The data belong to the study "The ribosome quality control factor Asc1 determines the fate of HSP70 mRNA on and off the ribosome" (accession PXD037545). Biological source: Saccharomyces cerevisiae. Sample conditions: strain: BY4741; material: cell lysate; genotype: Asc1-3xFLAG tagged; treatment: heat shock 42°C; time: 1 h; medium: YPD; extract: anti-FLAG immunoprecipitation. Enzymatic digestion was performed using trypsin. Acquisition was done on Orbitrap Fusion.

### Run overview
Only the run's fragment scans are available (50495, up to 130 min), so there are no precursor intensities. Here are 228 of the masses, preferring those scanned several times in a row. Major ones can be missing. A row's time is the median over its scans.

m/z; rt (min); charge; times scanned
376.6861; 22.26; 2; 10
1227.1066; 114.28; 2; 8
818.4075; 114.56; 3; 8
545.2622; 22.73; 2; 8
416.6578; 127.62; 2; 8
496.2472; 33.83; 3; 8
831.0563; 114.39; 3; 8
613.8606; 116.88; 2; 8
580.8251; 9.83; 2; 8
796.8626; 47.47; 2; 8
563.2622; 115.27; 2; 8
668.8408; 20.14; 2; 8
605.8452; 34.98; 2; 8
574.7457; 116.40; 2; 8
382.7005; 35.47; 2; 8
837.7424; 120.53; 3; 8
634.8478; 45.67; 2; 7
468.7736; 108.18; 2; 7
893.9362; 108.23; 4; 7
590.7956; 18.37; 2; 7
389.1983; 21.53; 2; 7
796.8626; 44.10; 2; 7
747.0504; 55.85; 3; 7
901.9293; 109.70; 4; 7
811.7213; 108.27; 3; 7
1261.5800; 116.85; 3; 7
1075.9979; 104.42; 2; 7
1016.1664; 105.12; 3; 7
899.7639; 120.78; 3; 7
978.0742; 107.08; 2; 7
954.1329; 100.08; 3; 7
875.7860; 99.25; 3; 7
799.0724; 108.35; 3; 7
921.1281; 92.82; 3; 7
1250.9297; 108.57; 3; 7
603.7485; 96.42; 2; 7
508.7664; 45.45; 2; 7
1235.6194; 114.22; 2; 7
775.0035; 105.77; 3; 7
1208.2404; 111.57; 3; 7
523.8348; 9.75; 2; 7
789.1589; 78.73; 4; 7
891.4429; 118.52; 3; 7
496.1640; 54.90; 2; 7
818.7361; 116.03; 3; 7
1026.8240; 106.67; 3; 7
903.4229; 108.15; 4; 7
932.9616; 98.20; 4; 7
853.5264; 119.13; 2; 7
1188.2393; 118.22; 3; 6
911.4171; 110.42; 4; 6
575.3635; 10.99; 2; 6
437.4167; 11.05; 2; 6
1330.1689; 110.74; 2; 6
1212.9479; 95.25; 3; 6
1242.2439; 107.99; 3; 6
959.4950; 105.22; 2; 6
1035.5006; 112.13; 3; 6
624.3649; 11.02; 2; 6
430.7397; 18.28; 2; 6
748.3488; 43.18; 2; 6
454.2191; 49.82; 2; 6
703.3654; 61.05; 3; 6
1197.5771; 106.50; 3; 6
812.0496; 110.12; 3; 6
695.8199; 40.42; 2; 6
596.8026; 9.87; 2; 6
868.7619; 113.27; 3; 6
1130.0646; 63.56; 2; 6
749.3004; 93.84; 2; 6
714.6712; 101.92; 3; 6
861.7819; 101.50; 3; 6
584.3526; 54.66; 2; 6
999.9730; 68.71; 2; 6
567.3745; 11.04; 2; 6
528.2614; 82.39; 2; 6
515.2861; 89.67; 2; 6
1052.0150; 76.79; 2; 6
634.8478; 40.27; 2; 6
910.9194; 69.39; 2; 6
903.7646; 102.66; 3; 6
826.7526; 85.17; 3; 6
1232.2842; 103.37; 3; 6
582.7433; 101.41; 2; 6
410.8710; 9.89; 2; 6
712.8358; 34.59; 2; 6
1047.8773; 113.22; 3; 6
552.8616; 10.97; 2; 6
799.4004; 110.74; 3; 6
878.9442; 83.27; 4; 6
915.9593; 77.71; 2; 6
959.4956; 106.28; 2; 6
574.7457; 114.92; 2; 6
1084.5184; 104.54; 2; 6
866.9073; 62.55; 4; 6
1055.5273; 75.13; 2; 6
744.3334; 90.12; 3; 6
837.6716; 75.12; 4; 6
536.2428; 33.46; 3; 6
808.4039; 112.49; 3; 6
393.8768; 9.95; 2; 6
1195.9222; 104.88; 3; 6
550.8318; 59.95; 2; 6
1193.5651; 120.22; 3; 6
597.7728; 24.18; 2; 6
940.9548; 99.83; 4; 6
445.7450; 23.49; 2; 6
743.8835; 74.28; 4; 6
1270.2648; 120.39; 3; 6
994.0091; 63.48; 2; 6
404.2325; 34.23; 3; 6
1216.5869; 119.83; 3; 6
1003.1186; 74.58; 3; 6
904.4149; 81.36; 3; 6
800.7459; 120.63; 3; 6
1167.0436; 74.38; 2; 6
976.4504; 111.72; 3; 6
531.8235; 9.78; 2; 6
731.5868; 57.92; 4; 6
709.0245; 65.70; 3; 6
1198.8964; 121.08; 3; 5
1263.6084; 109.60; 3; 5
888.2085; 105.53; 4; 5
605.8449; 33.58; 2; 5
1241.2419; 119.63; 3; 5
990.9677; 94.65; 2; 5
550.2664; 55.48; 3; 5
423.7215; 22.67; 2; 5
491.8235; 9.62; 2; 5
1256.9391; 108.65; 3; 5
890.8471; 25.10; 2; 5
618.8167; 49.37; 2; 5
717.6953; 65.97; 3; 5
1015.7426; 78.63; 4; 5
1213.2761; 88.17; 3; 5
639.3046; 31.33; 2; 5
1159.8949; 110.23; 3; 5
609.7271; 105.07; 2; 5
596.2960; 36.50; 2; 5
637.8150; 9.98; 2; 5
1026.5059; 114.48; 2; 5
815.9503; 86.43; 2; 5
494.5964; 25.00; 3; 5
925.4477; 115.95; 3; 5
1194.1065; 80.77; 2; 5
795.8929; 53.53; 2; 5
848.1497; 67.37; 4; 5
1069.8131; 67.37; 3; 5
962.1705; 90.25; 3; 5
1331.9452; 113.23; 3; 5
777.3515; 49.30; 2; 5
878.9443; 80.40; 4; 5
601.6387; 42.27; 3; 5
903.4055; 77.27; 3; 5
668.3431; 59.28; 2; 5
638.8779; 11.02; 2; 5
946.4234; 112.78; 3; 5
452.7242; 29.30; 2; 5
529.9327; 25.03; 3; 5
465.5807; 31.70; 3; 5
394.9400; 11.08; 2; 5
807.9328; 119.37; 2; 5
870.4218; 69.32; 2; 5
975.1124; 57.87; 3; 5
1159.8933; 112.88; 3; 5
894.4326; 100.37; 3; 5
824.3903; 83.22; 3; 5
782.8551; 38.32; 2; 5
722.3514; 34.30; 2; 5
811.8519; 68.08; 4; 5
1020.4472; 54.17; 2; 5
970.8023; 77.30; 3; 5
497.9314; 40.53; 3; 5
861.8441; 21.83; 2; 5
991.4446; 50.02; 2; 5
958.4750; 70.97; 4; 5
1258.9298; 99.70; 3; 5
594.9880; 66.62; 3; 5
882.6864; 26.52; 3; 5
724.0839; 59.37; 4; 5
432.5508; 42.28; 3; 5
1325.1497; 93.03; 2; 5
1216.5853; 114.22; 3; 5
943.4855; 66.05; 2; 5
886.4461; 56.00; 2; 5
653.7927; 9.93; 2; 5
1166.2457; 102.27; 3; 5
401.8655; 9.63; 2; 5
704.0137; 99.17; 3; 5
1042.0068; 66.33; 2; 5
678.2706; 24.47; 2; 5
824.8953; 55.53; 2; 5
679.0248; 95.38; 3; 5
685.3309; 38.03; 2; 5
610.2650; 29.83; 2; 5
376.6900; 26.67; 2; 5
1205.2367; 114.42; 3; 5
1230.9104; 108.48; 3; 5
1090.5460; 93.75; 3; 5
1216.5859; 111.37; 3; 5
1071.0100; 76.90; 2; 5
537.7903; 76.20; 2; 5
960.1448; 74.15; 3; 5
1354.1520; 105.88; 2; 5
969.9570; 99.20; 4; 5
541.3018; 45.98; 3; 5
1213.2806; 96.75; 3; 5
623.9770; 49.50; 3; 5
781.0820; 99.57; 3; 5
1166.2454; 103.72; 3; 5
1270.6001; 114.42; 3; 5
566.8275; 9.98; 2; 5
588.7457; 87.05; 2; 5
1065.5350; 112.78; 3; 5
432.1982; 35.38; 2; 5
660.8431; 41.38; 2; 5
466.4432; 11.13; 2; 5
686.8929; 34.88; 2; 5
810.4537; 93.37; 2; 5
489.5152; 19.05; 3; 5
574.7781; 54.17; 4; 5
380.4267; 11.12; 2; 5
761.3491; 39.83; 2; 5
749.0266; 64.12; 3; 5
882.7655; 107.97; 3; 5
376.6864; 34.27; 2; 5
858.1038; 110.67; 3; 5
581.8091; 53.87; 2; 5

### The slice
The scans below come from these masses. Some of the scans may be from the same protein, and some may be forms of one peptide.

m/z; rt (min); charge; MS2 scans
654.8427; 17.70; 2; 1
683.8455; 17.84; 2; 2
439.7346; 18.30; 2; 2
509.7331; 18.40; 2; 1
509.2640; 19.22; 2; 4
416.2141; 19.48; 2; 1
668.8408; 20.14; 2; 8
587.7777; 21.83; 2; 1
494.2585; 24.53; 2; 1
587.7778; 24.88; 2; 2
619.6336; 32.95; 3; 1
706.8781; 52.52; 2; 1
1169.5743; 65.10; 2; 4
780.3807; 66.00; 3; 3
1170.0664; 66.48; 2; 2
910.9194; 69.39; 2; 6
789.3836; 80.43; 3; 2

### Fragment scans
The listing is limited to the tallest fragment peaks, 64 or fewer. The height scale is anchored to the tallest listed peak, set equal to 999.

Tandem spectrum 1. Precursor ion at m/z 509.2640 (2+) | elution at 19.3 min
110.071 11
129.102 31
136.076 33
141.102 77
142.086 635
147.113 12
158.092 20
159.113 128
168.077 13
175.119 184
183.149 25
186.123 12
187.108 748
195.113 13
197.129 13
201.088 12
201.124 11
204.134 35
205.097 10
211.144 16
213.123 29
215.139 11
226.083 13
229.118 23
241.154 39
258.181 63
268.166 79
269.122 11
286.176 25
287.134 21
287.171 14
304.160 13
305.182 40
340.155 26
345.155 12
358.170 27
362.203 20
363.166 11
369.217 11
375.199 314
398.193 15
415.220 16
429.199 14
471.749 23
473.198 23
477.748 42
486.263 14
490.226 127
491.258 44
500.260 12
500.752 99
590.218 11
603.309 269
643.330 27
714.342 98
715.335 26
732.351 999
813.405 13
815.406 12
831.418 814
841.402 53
Ion assignments: 175.12 (y1 +R); 304.16 (y2 +E); 375.20 (y3 +A); 490.23 (y4 +D); 603.31 (y5 +L); 732.35 (y6 +E); 831.42 (y7 +V); 286.18 (b2 +K[Carboxymethyl]V); 415.22 (b3 +E); 643.33 (b5 +LD); 158.09 (y1-NH3); 287.13 (y2-NH3); 358.17 (y3-NH3); 473.20 (y4-NH3); 714.34 (y6-H2O); 813.41 (y7-H2O); 268.17 (b2-H2O); 398.19 (b3-NH3); 159.11 (a1); 258.18 (a2); 500.26 (precursor-H2O^2); 500.75 (precursor-NH3^2); 201.09 (AE internal); 201.12 (VE-CO internal); 229.12 (VE internal); 429.20 (ELDA internal)
Sequences that fit:
1. K[Carboxymethyl]VELDAER	0.75

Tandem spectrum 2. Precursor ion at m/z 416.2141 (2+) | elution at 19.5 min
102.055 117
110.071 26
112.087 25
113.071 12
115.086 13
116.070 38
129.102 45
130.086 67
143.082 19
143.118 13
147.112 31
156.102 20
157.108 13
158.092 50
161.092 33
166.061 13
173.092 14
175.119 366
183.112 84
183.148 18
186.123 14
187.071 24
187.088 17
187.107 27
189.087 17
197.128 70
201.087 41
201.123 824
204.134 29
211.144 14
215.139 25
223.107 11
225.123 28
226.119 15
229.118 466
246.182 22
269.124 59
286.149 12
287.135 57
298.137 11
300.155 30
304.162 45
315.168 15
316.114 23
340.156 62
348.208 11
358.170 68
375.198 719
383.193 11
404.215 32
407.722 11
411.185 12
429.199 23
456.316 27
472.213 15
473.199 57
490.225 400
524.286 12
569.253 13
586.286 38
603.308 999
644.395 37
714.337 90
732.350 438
Ion assignments: 175.12 (y1 +R); 304.16 (y2 +E); 375.20 (y3 +A); 490.23 (y4 +D); 603.31 (y5 +L); 732.35 (y6 +E); 229.12 (b2 +VE); 157.11 (y1-H2O); 158.09 (y1-NH3); 286.15 (y2-H2O); 287.14 (y2-NH3); 358.17 (y3-NH3); 472.21 (y4-H2O); 473.20 (y4-NH3); 586.29 (y5-NH3); 714.34 (y6-H2O); 201.12 (a2); 173.09 (AE-CO internal); 187.07 (DA internal); 201.09 (AE internal); 300.16 (LDA internal); 316.11 (DAE internal); 429.20 (ELDA internal); 102.06 (E immonium); 112.09 (R-NH3 immonium)
Sequences that fit:
1. VELDAER	0.99

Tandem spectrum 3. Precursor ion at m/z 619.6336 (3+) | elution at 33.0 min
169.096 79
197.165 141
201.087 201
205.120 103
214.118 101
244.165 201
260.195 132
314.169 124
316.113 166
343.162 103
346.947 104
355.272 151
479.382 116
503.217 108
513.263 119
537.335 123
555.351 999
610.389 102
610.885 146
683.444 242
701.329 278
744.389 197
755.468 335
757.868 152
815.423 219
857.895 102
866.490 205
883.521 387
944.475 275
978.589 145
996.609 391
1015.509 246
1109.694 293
Ion assignments: 244.17 (y2 +PK); 744.39 (y7); 815.42 (y8 +A); 944.48 (y9 +E); 1015.51 (y10 +A); 701.33 (y14^2); 757.87 (y15^2 +I); 214.12 (b3 +AAA); 343.16 (b4 +E); 314.17 (AEI internal); 316.11 (AED internal)
Sequences that fit:
1. AAAEIAEDAAEAEDAGKPK	0.99

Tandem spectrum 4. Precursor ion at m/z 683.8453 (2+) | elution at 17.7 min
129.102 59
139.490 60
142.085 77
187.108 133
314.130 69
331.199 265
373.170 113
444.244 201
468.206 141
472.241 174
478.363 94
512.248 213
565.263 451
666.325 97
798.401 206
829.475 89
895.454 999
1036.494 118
Ion assignments: 331.20 (y3 +PSK); 798.40 (y8); 895.45 (y9 +P); 373.17 (b3 +K[Carboxymethyl]AD); 472.24 (b4 +V); 1036.49 (b10); 129.10 (y1-H2O); 444.24 (a4); 468.21 (PPSAD internal); 565.26 (PPPSAD internal)
Sequences that fit:
1. K[Carboxymethyl]ADVPPPSADPSK	0.40

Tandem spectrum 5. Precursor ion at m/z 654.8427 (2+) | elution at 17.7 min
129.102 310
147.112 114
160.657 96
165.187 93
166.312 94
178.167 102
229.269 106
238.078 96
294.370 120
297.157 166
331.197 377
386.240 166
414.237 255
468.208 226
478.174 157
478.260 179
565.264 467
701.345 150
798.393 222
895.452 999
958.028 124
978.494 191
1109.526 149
Ion assignments: 147.11 (y1 +K); 331.20 (y3 +PS); 701.35 (y7); 798.39 (y8 +P); 895.45 (y9 +P); 1109.53 (y11 +DV); 414.24 (b4); 978.49 (b10); 129.10 (y1-H2O); 297.16 (b3-H2O); 386.24 (a4); 468.21 (PPSAD internal); 565.26 (PPPSAD internal)
Sequences that fit:
1. KADVPPPSADPSK	0.99

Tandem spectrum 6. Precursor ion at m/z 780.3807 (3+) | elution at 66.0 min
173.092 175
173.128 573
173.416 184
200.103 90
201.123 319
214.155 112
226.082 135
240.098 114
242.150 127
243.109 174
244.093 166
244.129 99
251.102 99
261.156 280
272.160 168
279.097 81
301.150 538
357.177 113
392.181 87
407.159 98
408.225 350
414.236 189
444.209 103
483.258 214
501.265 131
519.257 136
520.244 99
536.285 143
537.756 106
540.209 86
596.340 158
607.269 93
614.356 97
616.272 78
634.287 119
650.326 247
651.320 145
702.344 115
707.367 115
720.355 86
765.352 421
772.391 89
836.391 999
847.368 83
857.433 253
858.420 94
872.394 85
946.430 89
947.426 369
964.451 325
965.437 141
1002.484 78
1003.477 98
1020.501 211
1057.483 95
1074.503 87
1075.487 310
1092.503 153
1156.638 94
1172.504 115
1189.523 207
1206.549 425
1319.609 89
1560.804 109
Ion assignments: 261.16 (y2 +NK); 408.23 (y3 +F); 536.29 (y4 +Q); 650.33 (y5 +N); 765.35 (y6 +N[Deamidated]); 836.39 (y7 +A); 964.45 (y8 +Q); 1092.50 (y9 +Q); 1206.55 (y10 +N); 173.09 (b2 +TA); 301.15 (b3 +Q); 414.24 (b4 +L); 501.27 (b5 +S); 614.36 (b6 +L); 857.43 (b8 +QD); 1020.50 (b9 +Y); 244.13 (y2-NH3); 519.26 (y4-NH3); 947.43 (y8-NH3); 1075.49 (y9-NH3); 1189.52 (y10-NH3); 483.26 (b5-H2O); 596.34 (b6-H2O); 1002.48 (b9-H2O); 1003.48 (b9-NH3); 173.13 (LS-CO internal); 200.10 (AQ internal); 201.12 (LS internal); 214.16 (QL-CO internal); 242.15 (QL internal); 243.11 (NQ internal); 244.09 (QD internal); 251.10 (DY-CO internal); 279.10 (DY internal); 357.18 (LQD internal); 392.18 (DYL internal); 407.16 (QDY internal); 444.21 (SLQD internal); 520.24 (LQDY internal)
Sequences that fit:
1. TAQLSLQDYLNQQAN[Deamidated]NQFNK	0.60
2. TAQLSLQDYLNQQANN[Deamidated]QFNK	0.35
Same sequence; the site is what is uncertain.

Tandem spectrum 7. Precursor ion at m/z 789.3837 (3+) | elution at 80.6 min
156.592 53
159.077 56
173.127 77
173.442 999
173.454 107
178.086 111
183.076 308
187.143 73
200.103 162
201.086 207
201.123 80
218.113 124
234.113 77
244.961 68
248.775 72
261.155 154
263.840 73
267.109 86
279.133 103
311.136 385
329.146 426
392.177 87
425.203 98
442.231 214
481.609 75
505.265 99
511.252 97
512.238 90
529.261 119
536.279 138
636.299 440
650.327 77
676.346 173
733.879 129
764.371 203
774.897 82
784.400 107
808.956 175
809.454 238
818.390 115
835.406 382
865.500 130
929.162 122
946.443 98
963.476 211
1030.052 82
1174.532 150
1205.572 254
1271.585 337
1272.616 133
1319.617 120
Ion assignments: 261.16 (y2 +NK); 536.28 (y4 +QF); 650.33 (y5 +N); 764.37 (y6 +N); 835.41 (y7 +A); 963.48 (y8 +Q); 1205.57 (y10 +NQ); 201.09 (b2 +[Formyl]-TA); 329.15 (b3 +Q); 442.23 (b4 +L); 529.26 (b5 +S); 818.39 (y7-NH3); 946.44 (y8-NH3); 183.08 (b2-H2O); 311.14 (b3-H2O); 425.20 (b4-NH3); 511.25 (b5-H2O); 512.24 (b5-NH3); 173.13 (LS-CO internal); 200.10 (AQ internal); 201.12 (LS internal)
Sequences that fit:
1. [Formyl]-TAQLSLQDYLNQQANNQFNK	0.80
2. T[Formyl]AQLSLQDYLNQQANNQFNK	0.10
Same sequence; the site is what is uncertain.

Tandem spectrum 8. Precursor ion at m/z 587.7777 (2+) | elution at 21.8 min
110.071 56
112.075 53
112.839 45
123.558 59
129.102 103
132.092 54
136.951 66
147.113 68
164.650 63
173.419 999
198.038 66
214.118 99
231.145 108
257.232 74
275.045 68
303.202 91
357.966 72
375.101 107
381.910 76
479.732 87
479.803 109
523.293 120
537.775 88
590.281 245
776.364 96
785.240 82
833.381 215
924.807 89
Ion assignments: 147.11 (y1 +K); 303.20 (y2 +K[Formyl]); 590.28 (y5 +GDD); 776.36 (y6 +W); 833.38 (y7 +G); 214.12 (b2 +VN); 129.10 (y1-H2O)
Sequences that fit:
1. VNQGWGDDK[Formyl]K	0.90

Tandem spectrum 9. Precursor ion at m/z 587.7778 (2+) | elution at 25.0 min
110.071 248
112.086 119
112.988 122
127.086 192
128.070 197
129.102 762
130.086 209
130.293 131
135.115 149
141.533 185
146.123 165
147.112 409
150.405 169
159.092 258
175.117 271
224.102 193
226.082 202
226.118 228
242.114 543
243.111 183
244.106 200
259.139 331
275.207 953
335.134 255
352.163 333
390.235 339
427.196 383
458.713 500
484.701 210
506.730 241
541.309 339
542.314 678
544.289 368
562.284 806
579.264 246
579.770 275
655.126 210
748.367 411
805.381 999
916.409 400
Ion assignments: 147.11 (y1 +K); 275.21 (y2 +K); 390.24 (y3 +D); 562.28 (y5 +GD); 748.37 (y6 +W); 805.38 (y7 +G); 128.07 (b1 +[Formyl]-V); 242.11 (b2 +N); 427.20 (b4 +QG); 129.10 (y1-H2O); 130.09 (y1-NH3); 916.41 (y8-NH3); 458.71 (y8-NH3^2); 224.10 (b2-H2O); 352.16 (b3-H2O); 579.26 (precursor-NH3^2); 243.11 (NQ internal); 244.11 (GW internal); 159.09 (W immonium); 579.77 (precursor-NH3^2 13C)
Sequences that fit:
1. [Formyl]-VNQGWGDDKK	0.90

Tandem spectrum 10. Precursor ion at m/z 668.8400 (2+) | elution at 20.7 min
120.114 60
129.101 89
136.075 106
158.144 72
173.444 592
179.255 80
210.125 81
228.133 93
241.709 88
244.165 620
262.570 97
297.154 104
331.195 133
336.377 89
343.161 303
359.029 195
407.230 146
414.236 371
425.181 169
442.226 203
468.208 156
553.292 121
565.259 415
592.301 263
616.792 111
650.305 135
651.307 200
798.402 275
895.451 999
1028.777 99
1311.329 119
Ion assignments: 331.20 (y3 +PSK); 798.40 (y8); 895.45 (y9 +P); 228.13 (b2 +K[Formyl]A); 343.16 (b3 +D); 442.23 (b4 +V); 210.13 (b2-H2O); 129.10 (a1); 414.24 (a4); 468.21 (PPSAD internal); 565.26 (PPPSAD internal)
Sequences that fit:
1. K[Formyl]ADVPPPSADPSK	0.40

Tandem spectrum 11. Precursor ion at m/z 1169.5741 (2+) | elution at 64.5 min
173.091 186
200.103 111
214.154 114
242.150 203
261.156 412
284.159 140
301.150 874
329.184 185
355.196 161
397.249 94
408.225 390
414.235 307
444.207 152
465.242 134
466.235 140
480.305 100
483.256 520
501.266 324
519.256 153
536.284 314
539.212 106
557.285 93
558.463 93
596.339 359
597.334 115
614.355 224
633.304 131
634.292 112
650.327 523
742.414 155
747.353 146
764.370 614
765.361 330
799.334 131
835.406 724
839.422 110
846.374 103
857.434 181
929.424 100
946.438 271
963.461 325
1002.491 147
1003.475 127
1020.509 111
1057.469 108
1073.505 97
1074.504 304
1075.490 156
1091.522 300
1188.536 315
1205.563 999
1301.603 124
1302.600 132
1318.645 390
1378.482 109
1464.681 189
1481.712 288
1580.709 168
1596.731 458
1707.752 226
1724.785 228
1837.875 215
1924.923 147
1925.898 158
Ion assignments: 261.16 (y2 +NK); 408.23 (y3 +F); 536.28 (y4 +Q); 650.33 (y5 +N); 764.37 (y6 +N); 835.41 (y7 +A); 963.46 (y8 +Q); 1091.52 (y9 +Q); 1205.56 (y10 +N); 1318.65 (y11 +L); 1481.71 (y12 +Y); 1596.73 (y13 +D); 1724.79 (y14 +Q); 1837.88 (y15 +L); 1924.92 (y16 +S); 173.09 (b2 +TA); 301.15 (b3 +Q); 414.24 (b4 +L); 501.27 (b5 +S); 614.36 (b6 +L); 742.41 (b7 +Q); 857.43 (b8 +D); 1020.51 (b9 +Y); 519.26 (y4-NH3); 633.30 (y5-NH3); 946.44 (y8-NH3); 1074.50 (y9-NH3); 1188.54 (y10-NH3); 1464.68 (y12-NH3); 1707.75 (y14-NH3); 483.26 (b5-H2O); 596.34 (b6-H2O); 839.42 (b8-H2O); 1002.49 (b9-H2O); 1003.48 (b9-NH3); 200.10 (AQ internal); 214.15 (QL-CO internal); 242.15 (QL internal); 329.18 (QLS internal); 444.21 (SLQD internal)
Sequences that fit:
1. TAQLSLQDYLNQQANNQFNK	0.99

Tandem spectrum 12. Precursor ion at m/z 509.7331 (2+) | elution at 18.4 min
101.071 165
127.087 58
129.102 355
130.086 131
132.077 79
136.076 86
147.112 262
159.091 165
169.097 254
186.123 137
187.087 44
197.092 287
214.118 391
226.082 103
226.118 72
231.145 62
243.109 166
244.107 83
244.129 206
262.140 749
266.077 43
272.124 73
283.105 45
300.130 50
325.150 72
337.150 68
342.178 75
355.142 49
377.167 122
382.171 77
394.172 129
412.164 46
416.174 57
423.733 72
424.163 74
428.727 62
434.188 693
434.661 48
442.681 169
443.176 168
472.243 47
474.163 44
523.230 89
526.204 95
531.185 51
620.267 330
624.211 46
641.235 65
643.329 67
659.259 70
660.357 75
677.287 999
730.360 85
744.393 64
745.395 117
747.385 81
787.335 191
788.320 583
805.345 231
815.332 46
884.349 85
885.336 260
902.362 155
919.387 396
Relative to scan 8, the neutral mass is about 156.09 Da lighter. Shared peaks include scan 8's b2 and y1. Moved by the same mass: that scan's y5 to 434.19 (y4 here), y6 to 620.27 (y5 here), y7 to 677.29 (y6 here).
Ion assignments: 147.11 (y1 +K); 262.14 (y2 +D); 377.17 (y3 +D); 434.19 (y4 +G); 620.27 (y5 +W); 677.29 (y6 +G); 805.35 (y7 +Q); 919.39 (y8 +N); 214.12 (b2 +VN); 342.18 (b3 +Q); 129.10 (y1-H2O); 130.09 (y1-NH3); 244.13 (y2-H2O); 416.17 (y4-H2O); 787.34 (y7-H2O); 788.32 (y7-NH3); 394.17 (y7-H2O^2); 902.36 (y8-NH3); 197.09 (b2-NH3); 325.15 (b3-NH3); 382.17 (b4-NH3); 186.12 (a2); 243.11 (NQ internal); 244.11 (GW internal); 300.13 (NQG internal); 474.16 (WGDD internal); 101.07 (Q immonium); 159.09 (W immonium)
Sequences that fit:
1. VNQGWGDDK	0.99

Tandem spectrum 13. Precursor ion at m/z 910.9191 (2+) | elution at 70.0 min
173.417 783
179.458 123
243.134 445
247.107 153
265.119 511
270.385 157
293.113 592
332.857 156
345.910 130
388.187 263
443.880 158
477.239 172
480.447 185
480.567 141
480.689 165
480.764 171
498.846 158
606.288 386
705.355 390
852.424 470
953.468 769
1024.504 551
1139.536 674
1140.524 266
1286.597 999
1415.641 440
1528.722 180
Ion assignments: 477.24 (y4); 606.29 (y5 +E); 705.36 (y6 +V); 852.42 (y7 +F); 953.47 (y8 +T); 1024.50 (y9 +A); 1139.54 (y10 +D); 1286.60 (y11 +F); 1415.64 (y12 +E); 1528.72 (y13 +L); 293.11 (b2 +EY); 388.19 (b3-H2O); 265.12 (a2); 243.13 (LE internal)
Sequences that fit:
1. EYLEFDATFVESNTR	0.99

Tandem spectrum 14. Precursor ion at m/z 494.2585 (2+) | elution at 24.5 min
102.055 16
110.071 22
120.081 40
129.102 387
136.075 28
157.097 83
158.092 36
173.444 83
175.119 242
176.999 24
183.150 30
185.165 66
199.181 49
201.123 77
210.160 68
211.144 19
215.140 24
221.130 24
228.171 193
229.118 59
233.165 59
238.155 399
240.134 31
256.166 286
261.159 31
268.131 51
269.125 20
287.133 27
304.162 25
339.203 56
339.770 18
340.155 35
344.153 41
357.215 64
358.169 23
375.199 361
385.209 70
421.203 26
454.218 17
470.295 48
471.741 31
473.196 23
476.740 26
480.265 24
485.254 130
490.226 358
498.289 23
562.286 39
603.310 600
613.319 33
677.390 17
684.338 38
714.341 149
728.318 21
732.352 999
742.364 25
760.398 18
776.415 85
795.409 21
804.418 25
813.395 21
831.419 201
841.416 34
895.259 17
Ion assignments: 175.12 (y1 +R); 304.16 (y2 +E); 375.20 (y3 +A); 490.23 (y4 +D); 603.31 (y5 +L); 732.35 (y6 +E); 831.42 (y7 +V); 157.10 (b1 +[Formyl]-K); 256.17 (b2 +V); 385.21 (b3 +E); 498.29 (b4 +L); 613.32 (b5 +D); 813.40 (b7 +AE); 158.09 (y1-NH3); 287.13 (y2-NH3); 358.17 (y3-NH3); 473.20 (y4-NH3); 714.34 (y6-H2O); 238.16 (b2-H2O); 129.10 (a1); 228.17 (a2); 357.22 (a3); 470.30 (a4); 485.25 (precursor-H2O^2); 201.12 (VE-CO internal); 229.12 (VE internal); 102.06 (E immonium)
Sequences that fit:
1. [Formyl]-KVELDAER	0.45
2. K[Formyl]VELDAER	0.45
Same sequence; the site is what is uncertain.

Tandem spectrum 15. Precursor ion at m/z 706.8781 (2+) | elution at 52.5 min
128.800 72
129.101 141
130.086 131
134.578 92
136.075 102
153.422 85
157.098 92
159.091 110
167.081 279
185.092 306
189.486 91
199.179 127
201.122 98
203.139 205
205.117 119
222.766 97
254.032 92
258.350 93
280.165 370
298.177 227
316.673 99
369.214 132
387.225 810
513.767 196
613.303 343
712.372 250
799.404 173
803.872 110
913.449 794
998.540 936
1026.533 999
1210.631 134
Ion assignments: 203.14 (y2 +LA); 387.23 (y4 +PS); 613.30 (b5); 712.37 (b6 +V); 799.40 (b7 +S); 913.45 (b8 +N); 1026.53 (b9 +L); 513.77 (b9^2); 369.21 (y4-H2O); 998.54 (a9); 157.10 (PS-CO internal); 167.08 (PS-H2O internal); 185.09 (PS internal); 201.12 (SL internal); 280.17 (LPS-H2O internal); 298.18 (LPS internal)
Sequences that fit:
1. NRNIDVSNLPSLA	0.99

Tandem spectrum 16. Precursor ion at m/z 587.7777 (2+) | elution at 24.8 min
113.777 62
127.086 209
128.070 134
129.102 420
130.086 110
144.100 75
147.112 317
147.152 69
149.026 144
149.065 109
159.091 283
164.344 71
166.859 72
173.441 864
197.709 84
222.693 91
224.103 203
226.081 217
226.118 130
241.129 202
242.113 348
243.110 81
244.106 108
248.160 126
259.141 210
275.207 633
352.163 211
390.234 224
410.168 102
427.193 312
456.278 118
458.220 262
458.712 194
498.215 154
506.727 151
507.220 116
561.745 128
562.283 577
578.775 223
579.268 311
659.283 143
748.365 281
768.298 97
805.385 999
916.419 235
Same precursor as scan 9 and at about the same time. The peaks in common include scan 9's b2, b4, y1, y2, y3, y5, y6 and y7.
Ion assignments: 147.11 (y1 +K); 275.21 (y2 +K); 390.23 (y3 +D); 562.28 (y5 +GD); 748.37 (y6 +W); 805.39 (y7 +G); 128.07 (b1 +[Formyl]-V); 242.11 (b2 +N); 427.19 (b4 +QG); 129.10 (y1-H2O); 130.09 (y1-NH3); 916.42 (y8-NH3); 458.22 (y8-H2O^2); 458.71 (y8-NH3^2); 224.10 (b2-H2O); 352.16 (b3-H2O); 410.17 (b4-NH3); 768.30 (b7-NH3); 578.78 (precursor-H2O^2); 579.27 (precursor-NH3^2); 243.11 (NQ internal); 244.11 (GW internal); 159.09 (W immonium)
Sequences that fit:
1. [Formyl]-VNQGWGDDKK	0.90

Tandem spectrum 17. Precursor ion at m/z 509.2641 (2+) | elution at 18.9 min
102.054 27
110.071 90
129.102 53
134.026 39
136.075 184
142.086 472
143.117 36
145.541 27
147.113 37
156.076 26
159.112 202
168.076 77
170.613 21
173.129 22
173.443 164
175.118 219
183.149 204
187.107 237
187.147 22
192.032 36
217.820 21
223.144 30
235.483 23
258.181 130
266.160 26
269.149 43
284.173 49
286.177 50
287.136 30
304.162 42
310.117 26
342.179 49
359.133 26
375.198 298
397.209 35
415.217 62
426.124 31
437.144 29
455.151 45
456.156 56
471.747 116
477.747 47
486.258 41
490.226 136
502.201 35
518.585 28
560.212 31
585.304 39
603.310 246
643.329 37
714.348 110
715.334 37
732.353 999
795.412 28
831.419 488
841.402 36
Against scan 2, the neutral mass is about 186.10 Da heavier. Recurring here: that scan's y1, y2, y3, y4, y5 and y6. Shifted by that mass: that scan's b2 to 415.22 (b3 here).
Ion assignments: 175.12 (y1 +R); 304.16 (y2 +E); 375.20 (y3 +A); 490.23 (y4 +D); 603.31 (y5 +L); 732.35 (y6 +E); 831.42 (y7 +V); 286.18 (b2 +K[Carboxymethyl]V); 415.22 (b3 +E); 643.33 (b5 +LD); 287.14 (y2-NH3); 585.30 (y5-H2O); 714.35 (y6-H2O); 269.15 (b2-NH3); 397.21 (b3-H2O); 159.11 (a1); 258.18 (a2); 102.05 (E immonium)
Sequences that fit:
1. K[Carboxymethyl]VELDAER	0.75

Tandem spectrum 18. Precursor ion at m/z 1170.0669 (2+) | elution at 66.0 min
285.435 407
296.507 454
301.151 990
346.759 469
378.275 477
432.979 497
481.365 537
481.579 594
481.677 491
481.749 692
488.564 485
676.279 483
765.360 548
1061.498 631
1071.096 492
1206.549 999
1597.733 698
Ion assignments: 765.36 (y6); 1206.55 (y10); 1597.73 (y13 +DYL); 301.15 (b3 +TAQ)
Sequences that fit:
1. TAQLSLQDYLNQQANNQFN[Deamidated]K	0.25
2. TAQLSLQDYLNQQANN[Deamidated]QFNK	0.25
3. TAQLSLQDYLNQQAN[Deamidated]NQFNK	0.10
Same sequence; the site is what is uncertain.

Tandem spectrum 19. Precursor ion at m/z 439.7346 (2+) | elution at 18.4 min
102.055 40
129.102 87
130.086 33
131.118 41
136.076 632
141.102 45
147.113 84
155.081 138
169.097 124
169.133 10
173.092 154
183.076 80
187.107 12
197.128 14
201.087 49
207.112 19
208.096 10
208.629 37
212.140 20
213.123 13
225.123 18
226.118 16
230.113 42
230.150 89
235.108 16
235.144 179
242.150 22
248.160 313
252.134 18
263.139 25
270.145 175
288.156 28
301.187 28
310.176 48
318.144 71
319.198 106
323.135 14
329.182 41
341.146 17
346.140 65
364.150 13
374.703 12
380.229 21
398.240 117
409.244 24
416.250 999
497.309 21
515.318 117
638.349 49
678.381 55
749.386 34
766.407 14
Ion assignments: 147.11 (y1 +K); 248.16 (y2 +T); 319.20 (y3 +A); 416.25 (y4 +P); 208.63 (y4^2); 515.32 (y5 +V); 678.38 (y6 +Y); 201.09 (b2 +EA); 364.15 (b3 +Y); 129.10 (y1-H2O); 130.09 (y1-NH3); 230.15 (y2-H2O); 301.19 (y3-H2O); 398.24 (y4-H2O); 497.31 (y5-H2O); 183.08 (b2-H2O); 346.14 (b3-H2O); 102.06 (a1); 173.09 (a2); 141.10 (PA-CO internal); 169.10 (PA internal); 169.13 (VP-CO internal); 197.13 (VP internal); 207.11 (AY-CO internal); 235.11 (AY internal); 235.14 (YV-CO internal); 252.13 (PAT-H2O internal); 263.14 (YV internal); 270.15 (PAT internal); 136.08 (Y immonium)
Sequences that fit:
1. EAYVPATK	0.99

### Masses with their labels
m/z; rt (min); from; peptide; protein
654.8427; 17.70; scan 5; KADVPPPSADPSK; STM1
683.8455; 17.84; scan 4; K[Carboxymethyl]ADVPPPSADPSK (only a guess); STM1, if the peptide is right
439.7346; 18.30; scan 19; EAYVPATK; STM1
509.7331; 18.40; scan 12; VNQGWGDDK; STM1
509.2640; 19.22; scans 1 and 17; K[Carboxymethyl]VELDAER (uncertain); STM1, if the peptide is right
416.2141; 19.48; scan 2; VELDAER; STM1
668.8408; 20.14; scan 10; K[Formyl]ADVPPPSADPSK (only a guess); STM1, if the peptide is right
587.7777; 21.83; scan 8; VNQGWGDDK[Formyl]K; STM1
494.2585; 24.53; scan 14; [Formyl]-KVELDAER (site uncertain); STM1
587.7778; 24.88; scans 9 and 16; [Formyl]-VNQGWGDDKK; STM1
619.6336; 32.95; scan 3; AAAEIAEDAAEAEDAGKPK; STM1
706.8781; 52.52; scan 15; NRNIDVSNLPSLA; STM1
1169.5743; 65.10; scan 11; TAQLSLQDYLNQQANNQFNK; STM1
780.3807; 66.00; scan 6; TAQLSLQDYLNQQAN[Deamidated]NQFNK (site uncertain); STM1
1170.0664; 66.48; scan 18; TAQLSLQDYLNQQANNQFN[Deamidated]K (only a guess); STM1, if the peptide is right
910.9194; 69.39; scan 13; EYLEFDATFVESNTR; STM1
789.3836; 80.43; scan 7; [Formyl]-TAQLSLQDYLNQQANNQFNK (site uncertain); STM1

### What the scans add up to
- Scans 2, 3, 5, 6, 7, 8, 9, 11, 12, 13, 14, 15, 16 and 19: 10 peptides of Suppressor protein STM1 (STM1, P39015). These scans cover residues 34-46, 106-115, 127-165, 171-178, 185-192, 205-219 and 261-273 of its 273 residues. Scans 1, 4, 10, 17 and 18 may belong here too.